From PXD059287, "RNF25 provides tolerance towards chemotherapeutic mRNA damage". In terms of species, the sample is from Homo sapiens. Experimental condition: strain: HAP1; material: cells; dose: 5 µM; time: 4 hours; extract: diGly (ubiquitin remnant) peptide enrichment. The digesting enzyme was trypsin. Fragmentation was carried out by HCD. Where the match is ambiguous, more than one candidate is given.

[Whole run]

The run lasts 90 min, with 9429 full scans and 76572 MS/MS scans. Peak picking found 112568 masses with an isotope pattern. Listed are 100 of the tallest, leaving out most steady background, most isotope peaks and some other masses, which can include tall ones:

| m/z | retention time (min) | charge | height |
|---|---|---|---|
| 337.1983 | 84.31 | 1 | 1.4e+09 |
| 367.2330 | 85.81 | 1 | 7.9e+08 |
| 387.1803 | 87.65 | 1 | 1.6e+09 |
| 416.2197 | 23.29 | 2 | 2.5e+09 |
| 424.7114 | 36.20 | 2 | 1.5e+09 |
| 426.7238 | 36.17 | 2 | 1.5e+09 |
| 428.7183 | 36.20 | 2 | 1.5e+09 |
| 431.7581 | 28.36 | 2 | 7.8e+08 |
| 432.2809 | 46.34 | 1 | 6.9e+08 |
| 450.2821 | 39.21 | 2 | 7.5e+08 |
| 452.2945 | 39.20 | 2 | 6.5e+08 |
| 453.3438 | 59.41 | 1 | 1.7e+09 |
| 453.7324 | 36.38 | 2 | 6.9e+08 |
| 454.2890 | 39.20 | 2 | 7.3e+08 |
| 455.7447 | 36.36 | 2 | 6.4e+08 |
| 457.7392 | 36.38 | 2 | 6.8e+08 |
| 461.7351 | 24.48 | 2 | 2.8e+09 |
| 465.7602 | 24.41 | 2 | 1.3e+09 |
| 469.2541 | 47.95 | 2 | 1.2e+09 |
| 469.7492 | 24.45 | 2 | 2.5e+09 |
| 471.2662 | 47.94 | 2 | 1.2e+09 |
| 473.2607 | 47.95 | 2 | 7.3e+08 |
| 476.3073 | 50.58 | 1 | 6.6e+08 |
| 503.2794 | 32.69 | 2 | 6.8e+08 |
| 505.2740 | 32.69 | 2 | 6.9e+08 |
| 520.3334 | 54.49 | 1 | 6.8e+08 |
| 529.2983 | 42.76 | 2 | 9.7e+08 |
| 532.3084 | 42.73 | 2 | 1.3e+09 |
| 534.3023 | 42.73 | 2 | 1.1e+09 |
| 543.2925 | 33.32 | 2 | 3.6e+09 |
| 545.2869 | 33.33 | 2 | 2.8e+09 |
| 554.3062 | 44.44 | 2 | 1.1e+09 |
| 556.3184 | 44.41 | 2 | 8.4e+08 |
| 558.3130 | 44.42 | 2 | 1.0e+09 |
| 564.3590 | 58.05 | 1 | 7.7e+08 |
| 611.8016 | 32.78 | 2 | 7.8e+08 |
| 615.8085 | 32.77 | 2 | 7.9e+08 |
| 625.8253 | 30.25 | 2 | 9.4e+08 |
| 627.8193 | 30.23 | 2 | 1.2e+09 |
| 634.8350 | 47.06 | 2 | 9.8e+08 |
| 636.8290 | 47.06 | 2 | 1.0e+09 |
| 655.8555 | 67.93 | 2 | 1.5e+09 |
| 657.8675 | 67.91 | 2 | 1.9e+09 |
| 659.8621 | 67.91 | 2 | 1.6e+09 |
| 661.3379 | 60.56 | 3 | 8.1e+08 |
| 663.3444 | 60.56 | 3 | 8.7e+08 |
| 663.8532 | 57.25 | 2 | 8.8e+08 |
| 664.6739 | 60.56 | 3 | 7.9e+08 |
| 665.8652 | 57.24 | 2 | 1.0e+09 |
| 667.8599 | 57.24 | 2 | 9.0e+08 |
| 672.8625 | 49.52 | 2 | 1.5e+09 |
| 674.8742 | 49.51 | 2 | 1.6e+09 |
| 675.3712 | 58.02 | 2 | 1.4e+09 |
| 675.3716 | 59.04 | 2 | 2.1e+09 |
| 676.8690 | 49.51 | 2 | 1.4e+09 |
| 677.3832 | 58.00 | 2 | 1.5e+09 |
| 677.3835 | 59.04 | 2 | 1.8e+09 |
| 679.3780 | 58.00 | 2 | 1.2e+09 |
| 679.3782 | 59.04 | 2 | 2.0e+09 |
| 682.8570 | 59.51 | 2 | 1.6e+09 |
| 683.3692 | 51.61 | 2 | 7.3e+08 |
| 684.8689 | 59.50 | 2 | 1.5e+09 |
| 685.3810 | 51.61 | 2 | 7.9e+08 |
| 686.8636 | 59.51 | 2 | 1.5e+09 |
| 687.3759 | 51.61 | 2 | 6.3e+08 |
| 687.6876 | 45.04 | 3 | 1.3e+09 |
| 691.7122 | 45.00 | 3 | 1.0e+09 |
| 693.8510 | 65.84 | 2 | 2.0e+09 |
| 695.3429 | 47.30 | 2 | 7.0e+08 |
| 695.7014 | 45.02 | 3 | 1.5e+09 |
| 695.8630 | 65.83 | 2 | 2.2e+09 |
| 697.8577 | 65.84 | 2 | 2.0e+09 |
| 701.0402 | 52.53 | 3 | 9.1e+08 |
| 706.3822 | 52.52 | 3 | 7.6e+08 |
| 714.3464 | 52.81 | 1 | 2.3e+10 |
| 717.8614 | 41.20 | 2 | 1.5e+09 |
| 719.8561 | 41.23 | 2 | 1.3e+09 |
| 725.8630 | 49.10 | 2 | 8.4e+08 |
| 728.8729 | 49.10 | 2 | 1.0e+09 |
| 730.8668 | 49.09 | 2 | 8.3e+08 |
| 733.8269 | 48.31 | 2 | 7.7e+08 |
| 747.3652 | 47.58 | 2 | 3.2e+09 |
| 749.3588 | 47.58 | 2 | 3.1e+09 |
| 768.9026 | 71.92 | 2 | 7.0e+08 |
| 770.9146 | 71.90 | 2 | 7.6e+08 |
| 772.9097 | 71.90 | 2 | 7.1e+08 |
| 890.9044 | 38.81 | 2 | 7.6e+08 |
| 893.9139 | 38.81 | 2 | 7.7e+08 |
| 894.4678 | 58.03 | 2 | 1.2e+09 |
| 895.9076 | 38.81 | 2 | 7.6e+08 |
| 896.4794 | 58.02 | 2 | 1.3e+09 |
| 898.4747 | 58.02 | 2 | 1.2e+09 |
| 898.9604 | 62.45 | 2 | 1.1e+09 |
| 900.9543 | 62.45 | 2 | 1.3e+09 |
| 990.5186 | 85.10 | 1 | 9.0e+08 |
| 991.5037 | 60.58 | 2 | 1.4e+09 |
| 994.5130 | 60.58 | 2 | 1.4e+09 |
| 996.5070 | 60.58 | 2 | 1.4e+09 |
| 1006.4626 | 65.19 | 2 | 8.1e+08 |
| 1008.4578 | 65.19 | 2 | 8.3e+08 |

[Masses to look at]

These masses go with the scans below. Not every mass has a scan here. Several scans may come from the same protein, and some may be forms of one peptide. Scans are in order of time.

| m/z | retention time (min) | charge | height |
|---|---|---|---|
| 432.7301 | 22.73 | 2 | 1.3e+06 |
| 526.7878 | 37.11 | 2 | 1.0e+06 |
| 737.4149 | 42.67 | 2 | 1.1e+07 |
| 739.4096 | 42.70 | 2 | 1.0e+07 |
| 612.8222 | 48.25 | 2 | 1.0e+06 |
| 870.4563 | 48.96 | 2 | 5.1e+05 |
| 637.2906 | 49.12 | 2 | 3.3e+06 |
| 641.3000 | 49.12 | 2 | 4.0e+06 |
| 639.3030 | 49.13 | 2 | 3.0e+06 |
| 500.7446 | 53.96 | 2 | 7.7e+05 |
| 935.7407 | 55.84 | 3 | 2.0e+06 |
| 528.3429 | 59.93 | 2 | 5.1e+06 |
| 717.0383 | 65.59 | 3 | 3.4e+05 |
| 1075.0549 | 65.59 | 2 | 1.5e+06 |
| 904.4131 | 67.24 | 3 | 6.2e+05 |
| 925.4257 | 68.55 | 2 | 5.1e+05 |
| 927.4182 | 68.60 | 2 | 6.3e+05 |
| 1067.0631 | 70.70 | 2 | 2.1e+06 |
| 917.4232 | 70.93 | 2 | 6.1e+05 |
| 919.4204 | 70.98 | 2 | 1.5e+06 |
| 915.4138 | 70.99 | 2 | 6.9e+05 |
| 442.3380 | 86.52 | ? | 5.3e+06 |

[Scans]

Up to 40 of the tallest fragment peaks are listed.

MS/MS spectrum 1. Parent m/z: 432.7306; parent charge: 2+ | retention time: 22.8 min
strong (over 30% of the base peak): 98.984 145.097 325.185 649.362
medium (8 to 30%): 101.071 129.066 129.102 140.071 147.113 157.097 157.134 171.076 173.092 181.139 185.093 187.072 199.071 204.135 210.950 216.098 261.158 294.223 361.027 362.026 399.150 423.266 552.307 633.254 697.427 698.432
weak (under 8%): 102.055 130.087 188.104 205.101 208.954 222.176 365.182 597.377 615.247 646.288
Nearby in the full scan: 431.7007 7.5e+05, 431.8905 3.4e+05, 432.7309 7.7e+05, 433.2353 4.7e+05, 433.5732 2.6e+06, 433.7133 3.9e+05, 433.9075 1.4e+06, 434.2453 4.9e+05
Leading candidate: TNPEELR[+6.0201] (99%)
From: TELO2-interacting protein 1 homolog (TTI1, O43156)
What each peak is: imm E at 102.055, y1+ at 181.139, a2+ at 188.104, b2-NH3+ at 199.071, b2+ at 216.098, y2+ at 294.223, y5++ at 325.185, y3+ at 423.266, y4+ at 552.307, y5+ at 649.362

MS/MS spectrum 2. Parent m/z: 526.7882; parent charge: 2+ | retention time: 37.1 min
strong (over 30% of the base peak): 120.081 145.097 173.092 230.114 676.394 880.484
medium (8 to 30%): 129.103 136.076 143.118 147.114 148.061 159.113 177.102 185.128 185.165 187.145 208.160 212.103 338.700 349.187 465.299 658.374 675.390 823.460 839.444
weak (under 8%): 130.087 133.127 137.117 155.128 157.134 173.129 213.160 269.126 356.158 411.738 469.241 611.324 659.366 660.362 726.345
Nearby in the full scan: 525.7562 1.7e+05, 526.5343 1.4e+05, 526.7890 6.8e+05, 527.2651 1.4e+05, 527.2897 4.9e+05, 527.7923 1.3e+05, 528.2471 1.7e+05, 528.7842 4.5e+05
Leading candidate: TAGFPNGSLGK[+4.0251] (99%)
From: G-protein coupled receptor family C group 5 member B (GPRC5B, Q9NZH0)
What each peak is: imm F at 120.081, y1-H2O+ at 133.127, a2+ at 145.097, b2+ at 173.092, y2+ at 208.160, b3-H2O+ at 212.103, b3+ at 230.114, internal PNG at 269.126, y7++ at 338.700, internal PNGS at 356.158, y5+ at 465.299, internal PNGSL at 469.241, y7-NH3+ at 659.366, y7+ at 676.394, y8+ at 823.460, y9+ at 880.484

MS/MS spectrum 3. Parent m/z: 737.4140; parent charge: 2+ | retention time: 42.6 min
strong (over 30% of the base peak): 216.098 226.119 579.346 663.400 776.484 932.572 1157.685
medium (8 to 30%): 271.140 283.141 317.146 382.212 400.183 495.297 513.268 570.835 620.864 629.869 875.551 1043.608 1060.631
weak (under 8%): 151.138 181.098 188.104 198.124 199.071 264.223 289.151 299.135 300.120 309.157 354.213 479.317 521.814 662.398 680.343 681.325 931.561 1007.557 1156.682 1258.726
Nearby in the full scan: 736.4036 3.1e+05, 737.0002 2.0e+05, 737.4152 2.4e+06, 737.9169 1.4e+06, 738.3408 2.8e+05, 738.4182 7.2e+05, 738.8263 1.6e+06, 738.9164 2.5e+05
Leading candidate: TNTPQGVLPSSQLK[+4.0251] (99%)
From: Cyclin-dependent kinase 13 (CDK13, Q14004)
What each peak is: y1+ at 151.138, a2+ at 188.104, internal PQ-CO at 198.124, b2-NH3+ at 199.071, b2+ at 216.098, internal PQ at 226.119, y2+ at 264.223, internal PQG at 283.141, a3+ at 289.151, b3-H2O+ at 299.135, b3-NH3+ at 300.120, b3+ at 317.146, internal PQGV at 382.212, internal PSSQ at 400.183, y4+ at 479.317, internal PQGVL at 495.297, internal PSSQL at 513.268, y10-H2O++ at 521.814, y11-NH3++ at 570.835, y11++ at 579.346, y12-H2O++ at 620.864, y12++ at 629.869, y6+ at 663.400, b7-H2O+ at 680.343, b7-NH3+ at 681.325, y7+ at 776.484, y8+ at 875.551, y9+ at 932.572, y10-NH3+ at 1043.608, y10+ at 1060.631, y11+ at 1157.685, y12+ at 1258.726

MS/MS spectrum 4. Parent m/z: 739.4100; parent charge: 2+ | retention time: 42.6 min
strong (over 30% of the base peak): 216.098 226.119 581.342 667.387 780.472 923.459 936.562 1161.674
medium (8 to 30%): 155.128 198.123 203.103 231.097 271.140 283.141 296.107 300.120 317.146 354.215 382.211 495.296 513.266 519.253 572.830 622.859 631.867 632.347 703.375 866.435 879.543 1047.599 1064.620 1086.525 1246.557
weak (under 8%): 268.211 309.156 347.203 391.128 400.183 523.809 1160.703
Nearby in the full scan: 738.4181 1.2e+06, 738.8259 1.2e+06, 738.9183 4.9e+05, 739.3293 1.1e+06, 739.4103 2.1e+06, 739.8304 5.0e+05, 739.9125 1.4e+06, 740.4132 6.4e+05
Relative to scan 3, this peptide measures about 3.99 Da heavier. Shared peaks include scan 3's b2+ and b3+. Shifted by that mass: scan 3's y1+ to 155.128, y2+ to 268.211, y6+ to 667.387, y7+ to 780.472, y8+ to 879.543.
Leading candidate: TNTPQGVLPSSQLK[+8.0142] (99%)
From: Cyclin-dependent kinase 13 (CDK13, Q14004)
What each peak is: y1+ at 155.128, internal PQ-CO at 198.123, b2+ at 216.098, internal PQ at 226.119, y2+ at 268.211, internal PQG at 283.141, b3-NH3+ at 300.120, b3+ at 317.146, internal PQGV at 382.211, internal PSSQ at 400.183, internal PQGVL at 495.296, internal PSSQL at 513.266, y10-H2O++ at 523.809, y11-NH3++ at 572.830, y11++ at 581.342, y12-H2O++ at 622.859, y12++ at 631.867, y6+ at 667.387, y7+ at 780.472, y8+ at 879.543, y9+ at 936.562, y10-NH3+ at 1047.599, y10+ at 1064.620, y11+ at 1161.674

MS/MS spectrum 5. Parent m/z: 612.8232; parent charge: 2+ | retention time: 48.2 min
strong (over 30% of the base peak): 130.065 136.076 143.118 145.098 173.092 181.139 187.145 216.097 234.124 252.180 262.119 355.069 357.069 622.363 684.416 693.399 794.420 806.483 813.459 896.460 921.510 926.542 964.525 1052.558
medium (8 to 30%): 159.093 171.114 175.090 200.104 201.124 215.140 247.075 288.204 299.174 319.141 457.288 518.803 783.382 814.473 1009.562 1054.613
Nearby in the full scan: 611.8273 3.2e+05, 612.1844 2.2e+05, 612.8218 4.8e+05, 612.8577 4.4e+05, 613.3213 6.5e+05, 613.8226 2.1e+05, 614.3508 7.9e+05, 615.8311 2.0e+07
Leading candidate: TAMDLAAEQLR[+6.0201] (99%)
From: Myotubularin-related protein 13 (SBF2, Q86WG5)
What each peak is: a2+ at 145.098, b2+ at 173.092, y1+ at 181.139, y5+ at 622.363, y6+ at 693.399, y7+ at 806.483, y8+ at 921.510, y9+ at 1052.558

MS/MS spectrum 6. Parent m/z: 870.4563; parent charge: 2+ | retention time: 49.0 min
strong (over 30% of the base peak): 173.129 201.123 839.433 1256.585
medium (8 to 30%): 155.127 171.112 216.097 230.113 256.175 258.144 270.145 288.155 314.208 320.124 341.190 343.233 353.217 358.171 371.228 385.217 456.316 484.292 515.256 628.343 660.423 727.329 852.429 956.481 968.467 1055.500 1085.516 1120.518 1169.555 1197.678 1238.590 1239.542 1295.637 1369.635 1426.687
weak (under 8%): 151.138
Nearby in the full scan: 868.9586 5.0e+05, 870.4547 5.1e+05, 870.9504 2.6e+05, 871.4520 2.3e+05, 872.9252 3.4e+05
Leading candidate: SLLGLSNSEPNGSVETK[+8.0142] (90%)
From: Striatin-3 (STRN3, Q13033)
What each peak is: y1+ at 155.127, internal LG at 171.112, a2+ at 173.129, b2+ at 201.123, y2+ at 256.175, internal GLS at 258.144, b3+ at 314.208, a4+ at 343.233, b4-H2O+ at 353.217, internal NGSV at 358.171, b4+ at 371.228, y3+ at 385.217, y4+ at 484.292, y6+ at 628.343, y8+ at 839.433, y9+ at 968.467, y10+ at 1055.500, y11+ at 1169.555, b13-H2O+ at 1238.590, y12+ at 1256.585, y14+ at 1426.687

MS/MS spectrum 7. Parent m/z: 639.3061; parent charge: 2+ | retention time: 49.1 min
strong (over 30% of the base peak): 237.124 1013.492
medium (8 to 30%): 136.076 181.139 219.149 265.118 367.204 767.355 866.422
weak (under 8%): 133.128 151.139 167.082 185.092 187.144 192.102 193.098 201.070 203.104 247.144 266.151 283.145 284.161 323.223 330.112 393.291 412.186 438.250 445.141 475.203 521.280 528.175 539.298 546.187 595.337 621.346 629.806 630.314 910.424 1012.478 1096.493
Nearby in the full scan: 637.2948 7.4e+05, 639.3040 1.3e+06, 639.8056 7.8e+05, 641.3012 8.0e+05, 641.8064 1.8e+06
Leading candidate: TYFVC[+125.0477]TDTAK[+4.0251] (90%)
From: Adenylate cyclase type 7 (ADCY7, P51828)
What each peak is: y1-H2O+ at 133.128, imm Y at 136.076, y1+ at 151.139, internal FV-CO at 219.149, a2+ at 237.124, internal FV at 247.144, b2+ at 265.118, y3+ at 323.223, internal C[+125.0477]T at 330.112, b3+ at 412.186, y4+ at 438.250, internal C[+125.0477]TD at 445.141, internal FVC[+125.0477] at 475.203, y5+ at 539.298, internal C[+125.0477]TDT at 546.187, y6+ at 767.355, y7+ at 866.422, y8+ at 1013.492

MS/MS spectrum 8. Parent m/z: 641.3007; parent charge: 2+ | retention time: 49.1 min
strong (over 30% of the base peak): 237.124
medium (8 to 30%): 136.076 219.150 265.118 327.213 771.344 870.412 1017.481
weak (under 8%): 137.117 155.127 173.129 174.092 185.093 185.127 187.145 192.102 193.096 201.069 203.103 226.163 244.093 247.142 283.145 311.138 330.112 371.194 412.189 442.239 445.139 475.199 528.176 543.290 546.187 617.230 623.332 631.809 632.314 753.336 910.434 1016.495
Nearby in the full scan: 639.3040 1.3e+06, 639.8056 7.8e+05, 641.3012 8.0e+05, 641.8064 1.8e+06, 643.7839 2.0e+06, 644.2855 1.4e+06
Relative to scan 7, the neutral mass is about 3.99 Da heavier. The peaks in common include that scan's b2+ and b3+. Shifted by that mass: that scan's y1+ to 155.127, y3+ to 327.213, y4+ to 442.239, y5+ to 543.290, y6+ to 771.344.
Leading candidate: TYFVC[+125.0477]TDTAK[+8.0142] (90%)
From: Adenylate cyclase type 7 (ADCY7, P51828)
What each peak is: imm Y at 136.076, y1-H2O+ at 137.117, y1+ at 155.127, y2+ at 226.163, a2+ at 237.124, b2+ at 265.118, internal YF-CO at 283.145, internal YF at 311.138, y3+ at 327.213, internal C[+125.0477]T at 330.112, b3+ at 412.189, y4+ at 442.239, internal C[+125.0477]TD at 445.139, internal FVC[+125.0477] at 475.199, y5+ at 543.290, internal C[+125.0477]TDT at 546.187, y6-H2O+ at 753.336, y6+ at 771.344, y7+ at 870.412, y8+ at 1017.481

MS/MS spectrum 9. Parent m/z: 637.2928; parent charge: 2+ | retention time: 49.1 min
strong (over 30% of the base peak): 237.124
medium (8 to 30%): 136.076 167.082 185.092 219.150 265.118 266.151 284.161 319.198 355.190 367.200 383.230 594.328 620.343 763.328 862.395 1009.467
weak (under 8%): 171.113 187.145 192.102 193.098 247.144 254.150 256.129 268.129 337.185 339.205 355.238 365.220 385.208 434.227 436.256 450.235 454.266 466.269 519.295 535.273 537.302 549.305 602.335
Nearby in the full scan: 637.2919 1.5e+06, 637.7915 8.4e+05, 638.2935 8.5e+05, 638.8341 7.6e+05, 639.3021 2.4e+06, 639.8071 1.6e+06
Compared with scan 7, the neutral mass is about 4.03 Da lighter. The peaks in common include that scan's b2+. Shifted by that mass: scan 7's y3+ to 319.198, y4+ to 434.227, y5+ to 535.273, y6+ to 763.328, y7+ to 862.395.
Leading candidate: TYFVC[+125.0477]TDTAK (90%)
From: Adenylate cyclase type 7 (ADCY7, P51828)
What each peak is: imm Y at 136.076, internal FV-CO at 219.150, a2+ at 237.124, internal FV at 247.144, b2+ at 265.118, y3+ at 319.198, y4+ at 434.227, y5+ at 535.273, y6+ at 763.328, y7+ at 862.395, y8+ at 1009.467

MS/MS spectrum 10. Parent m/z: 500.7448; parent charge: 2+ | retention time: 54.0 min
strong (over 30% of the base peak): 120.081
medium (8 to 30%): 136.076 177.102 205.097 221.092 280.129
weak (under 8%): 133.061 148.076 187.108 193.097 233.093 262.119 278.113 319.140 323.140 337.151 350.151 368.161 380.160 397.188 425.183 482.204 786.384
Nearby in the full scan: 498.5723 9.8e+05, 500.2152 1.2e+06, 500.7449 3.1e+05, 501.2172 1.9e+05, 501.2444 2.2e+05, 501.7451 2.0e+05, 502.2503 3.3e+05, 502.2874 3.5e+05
Leading candidate: DVC[+125.0477]LYPR[+10.0083] (25%); alternatively something unlisted (75%)
From: Asparagine--tRNA ligase, cytoplasmic (NARS1, O43776), if the peptide is right
What each peak is: imm Y at 136.076, a2+ at 187.108, y5+ at 786.384

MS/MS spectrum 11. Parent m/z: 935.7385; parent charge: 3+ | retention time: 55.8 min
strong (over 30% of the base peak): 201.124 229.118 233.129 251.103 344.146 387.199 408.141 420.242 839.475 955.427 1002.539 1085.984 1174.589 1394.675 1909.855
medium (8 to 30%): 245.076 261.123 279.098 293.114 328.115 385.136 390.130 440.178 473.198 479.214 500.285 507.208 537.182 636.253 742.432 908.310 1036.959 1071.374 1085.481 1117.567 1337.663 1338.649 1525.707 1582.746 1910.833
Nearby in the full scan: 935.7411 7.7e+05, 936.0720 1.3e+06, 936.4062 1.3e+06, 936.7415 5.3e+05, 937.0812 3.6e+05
Leading candidate: VEDYEPYPDDGMGYGDYPK[+114.0429]LPDR (99%)
From: NADH dehydrogenase [ubiquinone] 1 beta subcomplex subunit 8, mitochondrial (NDUFB8, O95169)
What each peak is: a2+ at 201.124, b2+ at 229.118, internal PY-CO at 233.129, internal ED at 245.076, internal DY-CO at 251.103, internal PY at 261.123, internal DY at 279.098, internal YE at 293.114, internal PDD at 328.115, b3+ at 344.146, internal PDDG at 385.136, y3+ at 387.199, internal EDY-H2O at 390.130, internal EDY at 408.141, y6++ at 420.242, a4+ at 479.214, y4+ at 500.285, b4+ at 507.208, internal EDYE at 537.182, b5+ at 636.253, y6+ at 839.475, y16++ at 955.427, y7+ at 1002.539, y17++ at 1036.959, y18++ at 1085.481, y18++ isotope at 1085.984, y8+ at 1117.567, y9+ at 1174.589, y10+ at 1337.663, y11+ at 1394.675, y12+ at 1525.707, y13+ at 1582.746, y16+ at 1909.855

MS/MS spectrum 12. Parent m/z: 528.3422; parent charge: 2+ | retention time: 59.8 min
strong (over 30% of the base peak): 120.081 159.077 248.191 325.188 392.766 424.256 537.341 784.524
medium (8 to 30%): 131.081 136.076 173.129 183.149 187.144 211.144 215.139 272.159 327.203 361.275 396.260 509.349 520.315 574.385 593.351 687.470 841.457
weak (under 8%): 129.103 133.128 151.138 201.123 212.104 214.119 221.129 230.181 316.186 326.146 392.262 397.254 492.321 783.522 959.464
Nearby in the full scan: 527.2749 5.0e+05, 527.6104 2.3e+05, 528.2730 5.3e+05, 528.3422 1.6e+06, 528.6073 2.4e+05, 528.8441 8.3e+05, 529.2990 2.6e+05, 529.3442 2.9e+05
Leading candidate: TGIPLNVLPK[+4.0251] (99%)
From: Protein LTV1 homolog (LTV1, Q96GA3)
What each peak is: a2+ at 131.081, y1-H2O+ at 133.128, y1+ at 151.138, b2+ at 159.077, internal IP-CO at 183.149, internal IP at 211.144, internal NV at 214.119, y2-H2O+ at 230.181, y2+ at 248.191, b3+ at 272.159, internal PLN at 325.188, internal LNV at 327.203, y3+ at 361.275, y7++ at 392.766, internal PLNV at 424.256, internal PLNVL at 537.341, y5+ at 574.385, y6+ at 687.470, y7+ at 784.524

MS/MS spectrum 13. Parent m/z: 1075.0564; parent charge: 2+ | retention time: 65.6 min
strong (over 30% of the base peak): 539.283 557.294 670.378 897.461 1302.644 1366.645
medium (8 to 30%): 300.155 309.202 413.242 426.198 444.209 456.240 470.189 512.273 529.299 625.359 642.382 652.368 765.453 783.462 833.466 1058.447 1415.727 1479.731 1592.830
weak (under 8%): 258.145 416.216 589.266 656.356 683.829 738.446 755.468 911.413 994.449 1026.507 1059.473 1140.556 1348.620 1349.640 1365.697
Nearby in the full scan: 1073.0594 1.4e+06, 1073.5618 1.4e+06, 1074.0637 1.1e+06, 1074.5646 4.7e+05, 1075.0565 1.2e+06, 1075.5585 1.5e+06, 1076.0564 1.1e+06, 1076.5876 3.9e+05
Leading candidate: SGLGELILPENEPGSSIM[+15.9949]PGK[+8.0142] (99%)
From: Fumarate hydratase, mitochondrial (FH, P07954)
What each peak is: b3+ at 258.145, internal LGE at 300.155, y3+ at 309.202, internal LGEL at 413.242, a5+ at 416.216, b5-H2O+ at 426.198, b5+ at 444.209, y4+ at 456.240, internal PENE at 470.189, a6+ at 529.299, b6-H2O+ at 539.283, b6+ at 557.294, internal PGSSIM[+15.9949] at 589.266, a7+ at 642.382, b7-H2O+ at 652.368, y6+ at 656.356, b7+ at 670.378, y13++ at 683.829, a8+ at 755.468, b8-H2O+ at 765.453, b8+ at 783.462, y9-CH4SO+ at 833.466, y9+ at 897.461, y10+ at 1026.507, y11+ at 1140.556, y13-CH4SO+ at 1302.644, y13-H2O+ at 1348.620, y13-NH3+ at 1349.640, y13+ at 1366.645, y14-CH4SO+ at 1415.727, y14+ at 1479.731, y15+ at 1592.830

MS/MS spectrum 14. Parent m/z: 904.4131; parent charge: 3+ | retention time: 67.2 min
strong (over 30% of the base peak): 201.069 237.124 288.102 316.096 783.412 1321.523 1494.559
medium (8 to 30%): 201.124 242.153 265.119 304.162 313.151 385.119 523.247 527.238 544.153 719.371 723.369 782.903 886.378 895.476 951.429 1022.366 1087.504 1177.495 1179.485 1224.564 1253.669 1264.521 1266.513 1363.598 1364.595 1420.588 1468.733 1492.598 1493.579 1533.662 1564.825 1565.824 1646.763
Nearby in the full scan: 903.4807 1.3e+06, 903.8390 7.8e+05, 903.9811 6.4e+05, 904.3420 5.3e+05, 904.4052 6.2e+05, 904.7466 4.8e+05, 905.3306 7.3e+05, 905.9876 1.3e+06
Leading candidate: TYSWDNAQVILVGNKC[+125.0477]DMEDER (45%); alternatively TYSWDNAQVLLVGNKC[+125.0477]DMEDER (45%)
I/L variants: identical fragment masses.
From: Ras-related protein Rab-3C (RAB3C, Q96E17) (or a close relative)
What each peak is for the first candidate: a2+ at 237.124, b2+ at 265.119, y2+ at 304.162, y7+ at 1022.366, y18++ at 1087.504, y10+ at 1321.523, y11+ at 1420.588, y12+ at 1533.662, y13+ at 1646.763

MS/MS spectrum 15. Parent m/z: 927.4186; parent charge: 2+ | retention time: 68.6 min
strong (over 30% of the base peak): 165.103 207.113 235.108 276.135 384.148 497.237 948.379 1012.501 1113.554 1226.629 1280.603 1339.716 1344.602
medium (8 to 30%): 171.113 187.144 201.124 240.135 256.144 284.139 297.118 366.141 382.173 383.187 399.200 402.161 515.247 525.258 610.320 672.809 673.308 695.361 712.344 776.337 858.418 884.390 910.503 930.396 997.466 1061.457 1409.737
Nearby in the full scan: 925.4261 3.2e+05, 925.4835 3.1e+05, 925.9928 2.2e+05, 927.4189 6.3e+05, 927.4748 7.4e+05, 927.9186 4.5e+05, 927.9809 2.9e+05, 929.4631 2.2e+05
Leading candidate: SFFQPWLGDTGSDM[+15.9949]NK[+8.0142] (85%); alternatively something unlisted (15%)
From: Centrosomal protein of 78 kDa (CEP78, Q5JTW2)
What each peak is: a2+ at 207.113, b2+ at 235.108, b3+ at 382.173, y12++ at 672.809, y12++ isotope at 673.308, y7+ at 776.337, y9-CH4SO+ at 884.390, y9+ at 948.379, y10-CH4SO+ at 997.466, y10+ at 1061.457, y12-CH4SO+ at 1280.603, y12+ at 1344.602

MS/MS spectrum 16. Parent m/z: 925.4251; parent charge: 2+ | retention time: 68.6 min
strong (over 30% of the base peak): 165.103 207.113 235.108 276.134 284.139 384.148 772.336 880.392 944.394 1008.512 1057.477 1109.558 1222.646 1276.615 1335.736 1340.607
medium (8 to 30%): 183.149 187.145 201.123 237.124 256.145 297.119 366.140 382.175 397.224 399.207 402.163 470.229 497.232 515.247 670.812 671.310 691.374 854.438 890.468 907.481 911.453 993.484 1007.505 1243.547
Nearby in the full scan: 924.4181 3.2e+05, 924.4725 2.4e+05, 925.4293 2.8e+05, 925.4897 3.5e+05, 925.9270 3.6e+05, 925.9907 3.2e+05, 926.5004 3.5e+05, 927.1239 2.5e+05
Relative to scan 15, the neutral mass is about 3.99 Da lighter. The peaks in common include scan 15's b2+ and b3+. Moved by the same mass, divided by the ion's charge: that scan's y7+ to 772.336, y9+ to 944.394, y10+ to 1057.477, y12+ to 1340.607, y12++ to 670.812.
Leading candidate: SFFQPWLGDTGSDM[+15.9949]NK[+4.0251] (90%)
From: Centrosomal protein of 78 kDa (CEP78, Q5JTW2)
What each peak is: a2+ at 207.113, b2+ at 235.108, b3+ at 382.175, internal PWL at 397.224, y12++ at 670.812, y12++ isotope at 671.310, y7+ at 772.336, y9-CH4SO+ at 880.392, y9+ at 944.394, y10-CH4SO+ at 993.484, y10+ at 1057.477, y11+ at 1243.547, y12-CH4SO+ at 1276.615, y12+ at 1340.607

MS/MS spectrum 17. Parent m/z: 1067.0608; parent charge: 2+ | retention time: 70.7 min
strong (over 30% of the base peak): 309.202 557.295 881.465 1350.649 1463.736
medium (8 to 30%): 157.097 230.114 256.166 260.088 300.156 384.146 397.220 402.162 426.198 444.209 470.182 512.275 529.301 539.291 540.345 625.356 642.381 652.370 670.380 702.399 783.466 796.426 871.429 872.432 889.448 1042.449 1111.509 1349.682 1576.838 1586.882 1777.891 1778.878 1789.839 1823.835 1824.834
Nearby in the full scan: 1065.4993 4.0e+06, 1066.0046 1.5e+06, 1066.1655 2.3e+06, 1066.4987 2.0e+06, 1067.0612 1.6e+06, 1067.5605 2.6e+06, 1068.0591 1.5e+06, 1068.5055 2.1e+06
Compared with scan 13, the neutral mass is about 15.99 Da lighter. Shared peaks include that scan's b5+, b6+, b7+, b8+ and y3+. Shifted by that mass: that scan's y9+ to 881.465, y13+ to 1350.649, y14+ to 1463.736.
Leading candidate: SGLGELILPENEPGSSIMPGK[+8.0142] (90%)
From: Fumarate hydratase, mitochondrial (FH, P07954)
What each peak is: internal LGE at 300.156, y3+ at 309.202, b5-H2O+ at 426.198, b5+ at 444.209, a6+ at 529.301, b6-H2O+ at 539.291, b6+ at 557.295, a7+ at 642.381, b7-H2O+ at 652.370, b7+ at 670.380, b8+ at 783.466, y9+ at 881.465, y13+ at 1350.649, y14+ at 1463.736

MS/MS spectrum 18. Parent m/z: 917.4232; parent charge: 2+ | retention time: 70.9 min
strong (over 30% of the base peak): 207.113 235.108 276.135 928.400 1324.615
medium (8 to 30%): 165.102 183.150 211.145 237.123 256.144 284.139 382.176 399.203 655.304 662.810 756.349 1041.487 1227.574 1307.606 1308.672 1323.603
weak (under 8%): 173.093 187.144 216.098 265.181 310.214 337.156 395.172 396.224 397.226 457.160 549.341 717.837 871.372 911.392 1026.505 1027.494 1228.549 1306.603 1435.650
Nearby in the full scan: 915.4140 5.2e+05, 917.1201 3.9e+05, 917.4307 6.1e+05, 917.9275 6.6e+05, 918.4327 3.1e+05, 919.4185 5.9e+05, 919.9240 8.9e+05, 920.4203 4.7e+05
Against scan 16, this peptide measures about 16.00 Da lighter. The peaks in common include that scan's b2+ and b3+. Shifted by that mass, divided by the ion's charge: scan 16's y7+ to 756.349, y9+ to 928.400, y10+ to 1041.487, y12+ to 1324.615, y12++ to 662.810.
Leading candidate: SFFQPWLGDTGSDMNK[+4.0251] (99%)
From: Centrosomal protein of 78 kDa (CEP78, Q5JTW2)
What each peak is: a2+ at 207.113, b2+ at 235.108, internal PW-CO at 256.144, y2+ at 265.181, internal FQ at 276.135, internal PW at 284.139, b3+ at 382.176, y3+ at 396.224, internal PWL at 397.226, y6+ at 655.304, y12++ at 662.810, y13-H2O++ at 717.837, y7+ at 756.349, y8+ at 871.372, y9+ at 928.400, y10+ at 1041.487, y11+ at 1227.574, y12-H2O+ at 1306.603, y12-H2O+ isotope at 1307.606, b12+ at 1323.603, y12+ at 1324.615, y13-NH3+ at 1435.650

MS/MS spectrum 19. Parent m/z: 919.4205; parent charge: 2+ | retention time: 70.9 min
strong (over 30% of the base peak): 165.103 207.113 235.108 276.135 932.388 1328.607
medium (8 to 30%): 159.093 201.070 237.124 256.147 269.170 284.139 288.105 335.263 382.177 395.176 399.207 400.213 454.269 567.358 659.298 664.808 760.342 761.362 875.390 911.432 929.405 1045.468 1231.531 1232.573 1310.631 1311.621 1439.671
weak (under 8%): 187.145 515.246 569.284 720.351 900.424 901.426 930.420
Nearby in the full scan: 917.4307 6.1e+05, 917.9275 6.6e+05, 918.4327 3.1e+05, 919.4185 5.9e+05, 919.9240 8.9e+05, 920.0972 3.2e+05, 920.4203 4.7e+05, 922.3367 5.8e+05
Compared with scan 15, this peptide measures about 16.00 Da lighter. The peaks in common include scan 15's b2+ and b3+. Shifted by that mass, divided by the ion's charge: that scan's y7+ to 760.342, y9+ to 932.388, y10+ to 1045.468, y12+ to 1328.607, y12++ to 664.808.
Leading candidate: SFFQPWLGDTGSDMNK[+8.0142] (99%)
From: Centrosomal protein of 78 kDa (CEP78, Q5JTW2)
What each peak is: imm W at 159.093, a2+ at 207.113, b2+ at 235.108, internal PW-CO at 256.147, y2+ at 269.170, internal FQ at 276.135, internal PW at 284.139, b3+ at 382.177, y3+ at 400.213, y4+ at 515.246, y6+ at 659.298, y12++ at 664.808, y7+ at 760.342, y9+ at 932.388, y10+ at 1045.468, y12+ at 1328.607

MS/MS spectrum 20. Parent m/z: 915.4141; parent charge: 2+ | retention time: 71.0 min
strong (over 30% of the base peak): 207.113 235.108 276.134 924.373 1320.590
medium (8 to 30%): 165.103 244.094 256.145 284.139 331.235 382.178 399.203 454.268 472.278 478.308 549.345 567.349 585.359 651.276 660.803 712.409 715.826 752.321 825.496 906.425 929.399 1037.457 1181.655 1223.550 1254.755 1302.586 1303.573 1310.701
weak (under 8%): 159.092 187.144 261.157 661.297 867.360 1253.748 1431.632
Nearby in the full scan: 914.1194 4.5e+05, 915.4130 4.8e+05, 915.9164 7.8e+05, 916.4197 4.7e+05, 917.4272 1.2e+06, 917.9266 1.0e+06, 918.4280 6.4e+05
Against scan 18, this peptide measures about 4.02 Da lighter. Recurring here: that scan's b2+ and b3+. Moved by the same mass: scan 18's y2+ to 261.157, y6+ to 651.276, y7+ to 752.321, y8+ to 867.360, y9+ to 924.373.
Leading candidate: SFFQPWLGDTGSDMNK (99%)
From: Centrosomal protein of 78 kDa (CEP78, Q5JTW2)
What each peak is: imm W at 159.092, a2+ at 207.113, b2+ at 235.108, internal PW-CO at 256.145, y2+ at 261.157, internal FQ at 276.134, internal PW at 284.139, b3+ at 382.178, y6+ at 651.276, y12++ at 660.803, y13-H2O++ at 715.826, y7+ at 752.321, y8+ at 867.360, y9+ at 924.373, y10+ at 1037.457, y11+ at 1223.550, y12-H2O+ at 1302.586, y12-NH3+ at 1303.573, y12+ at 1320.590, y13-NH3+ at 1431.632

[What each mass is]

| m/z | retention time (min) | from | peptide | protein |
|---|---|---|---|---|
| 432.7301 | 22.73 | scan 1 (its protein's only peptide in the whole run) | TNPEELR[+6.0201] | TTI1 (rests on one peptide) |
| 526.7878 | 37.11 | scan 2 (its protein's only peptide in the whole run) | TAGFPNGSLGK[+4.0251] | GPRC5B (rests on one peptide) |
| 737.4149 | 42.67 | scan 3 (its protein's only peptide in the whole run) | TNTPQGVLPSSQLK[+4.0251] | CDK13 (rests on one peptide) |
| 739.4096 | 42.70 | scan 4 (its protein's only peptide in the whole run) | TNTPQGVLPSSQLK[+8.0142] | CDK13 (rests on one peptide) |
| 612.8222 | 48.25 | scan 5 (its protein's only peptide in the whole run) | TAMDLAAEQLR[+6.0201] | SBF2 (rests on one peptide) |
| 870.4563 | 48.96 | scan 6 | SLLGLSNSEPNGSVETK[+8.0142] | STRN3 |
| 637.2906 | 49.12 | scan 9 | TYFVC[+125.0477]TDTAK | ADCY7 |
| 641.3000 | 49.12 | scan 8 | TYFVC[+125.0477]TDTAK[+8.0142] | ADCY7 |
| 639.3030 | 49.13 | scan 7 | TYFVC[+125.0477]TDTAK[+4.0251] | ADCY7 |
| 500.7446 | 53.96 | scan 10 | DVC[+125.0477]LYPR[+10.0083] (only a guess) | NARS1, if the peptide is right |
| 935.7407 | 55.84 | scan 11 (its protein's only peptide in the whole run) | VEDYEPYPDDGMGYGDYPK[+114.0429]LPDR | NDUFB8 (rests on one peptide) |
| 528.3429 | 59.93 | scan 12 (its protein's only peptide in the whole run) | TGIPLNVLPK[+4.0251] | LTV1 (rests on one peptide) |
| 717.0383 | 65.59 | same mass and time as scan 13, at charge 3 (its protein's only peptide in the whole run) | SGLGELILPENEPGSSIM[+15.9949]PGK[+8.0142] | FH (rests on one peptide) |
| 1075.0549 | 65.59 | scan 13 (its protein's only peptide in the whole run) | SGLGELILPENEPGSSIM[+15.9949]PGK[+8.0142] | FH (rests on one peptide) |
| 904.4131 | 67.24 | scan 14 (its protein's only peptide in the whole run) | TYSWDNAQVILVGNKC[+125.0477]DMEDER (I or L uncertain) | RAB3C (or a close relative) (rests on one peptide) |
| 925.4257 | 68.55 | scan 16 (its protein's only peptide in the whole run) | SFFQPWLGDTGSDM[+15.9949]NK[+4.0251] | CEP78 (rests on one peptide) |
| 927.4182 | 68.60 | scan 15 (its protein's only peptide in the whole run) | SFFQPWLGDTGSDM[+15.9949]NK[+8.0142] | CEP78 (rests on one peptide) |
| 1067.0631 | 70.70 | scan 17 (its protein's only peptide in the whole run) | SGLGELILPENEPGSSIMPGK[+8.0142] | FH (rests on one peptide) |
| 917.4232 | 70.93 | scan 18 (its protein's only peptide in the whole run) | SFFQPWLGDTGSDMNK[+4.0251] | CEP78 (rests on one peptide) |
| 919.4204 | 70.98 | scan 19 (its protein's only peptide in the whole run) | SFFQPWLGDTGSDMNK[+8.0142] | CEP78 (rests on one peptide) |
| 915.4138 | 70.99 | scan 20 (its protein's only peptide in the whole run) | SFFQPWLGDTGSDMNK | CEP78 (rests on one peptide) |
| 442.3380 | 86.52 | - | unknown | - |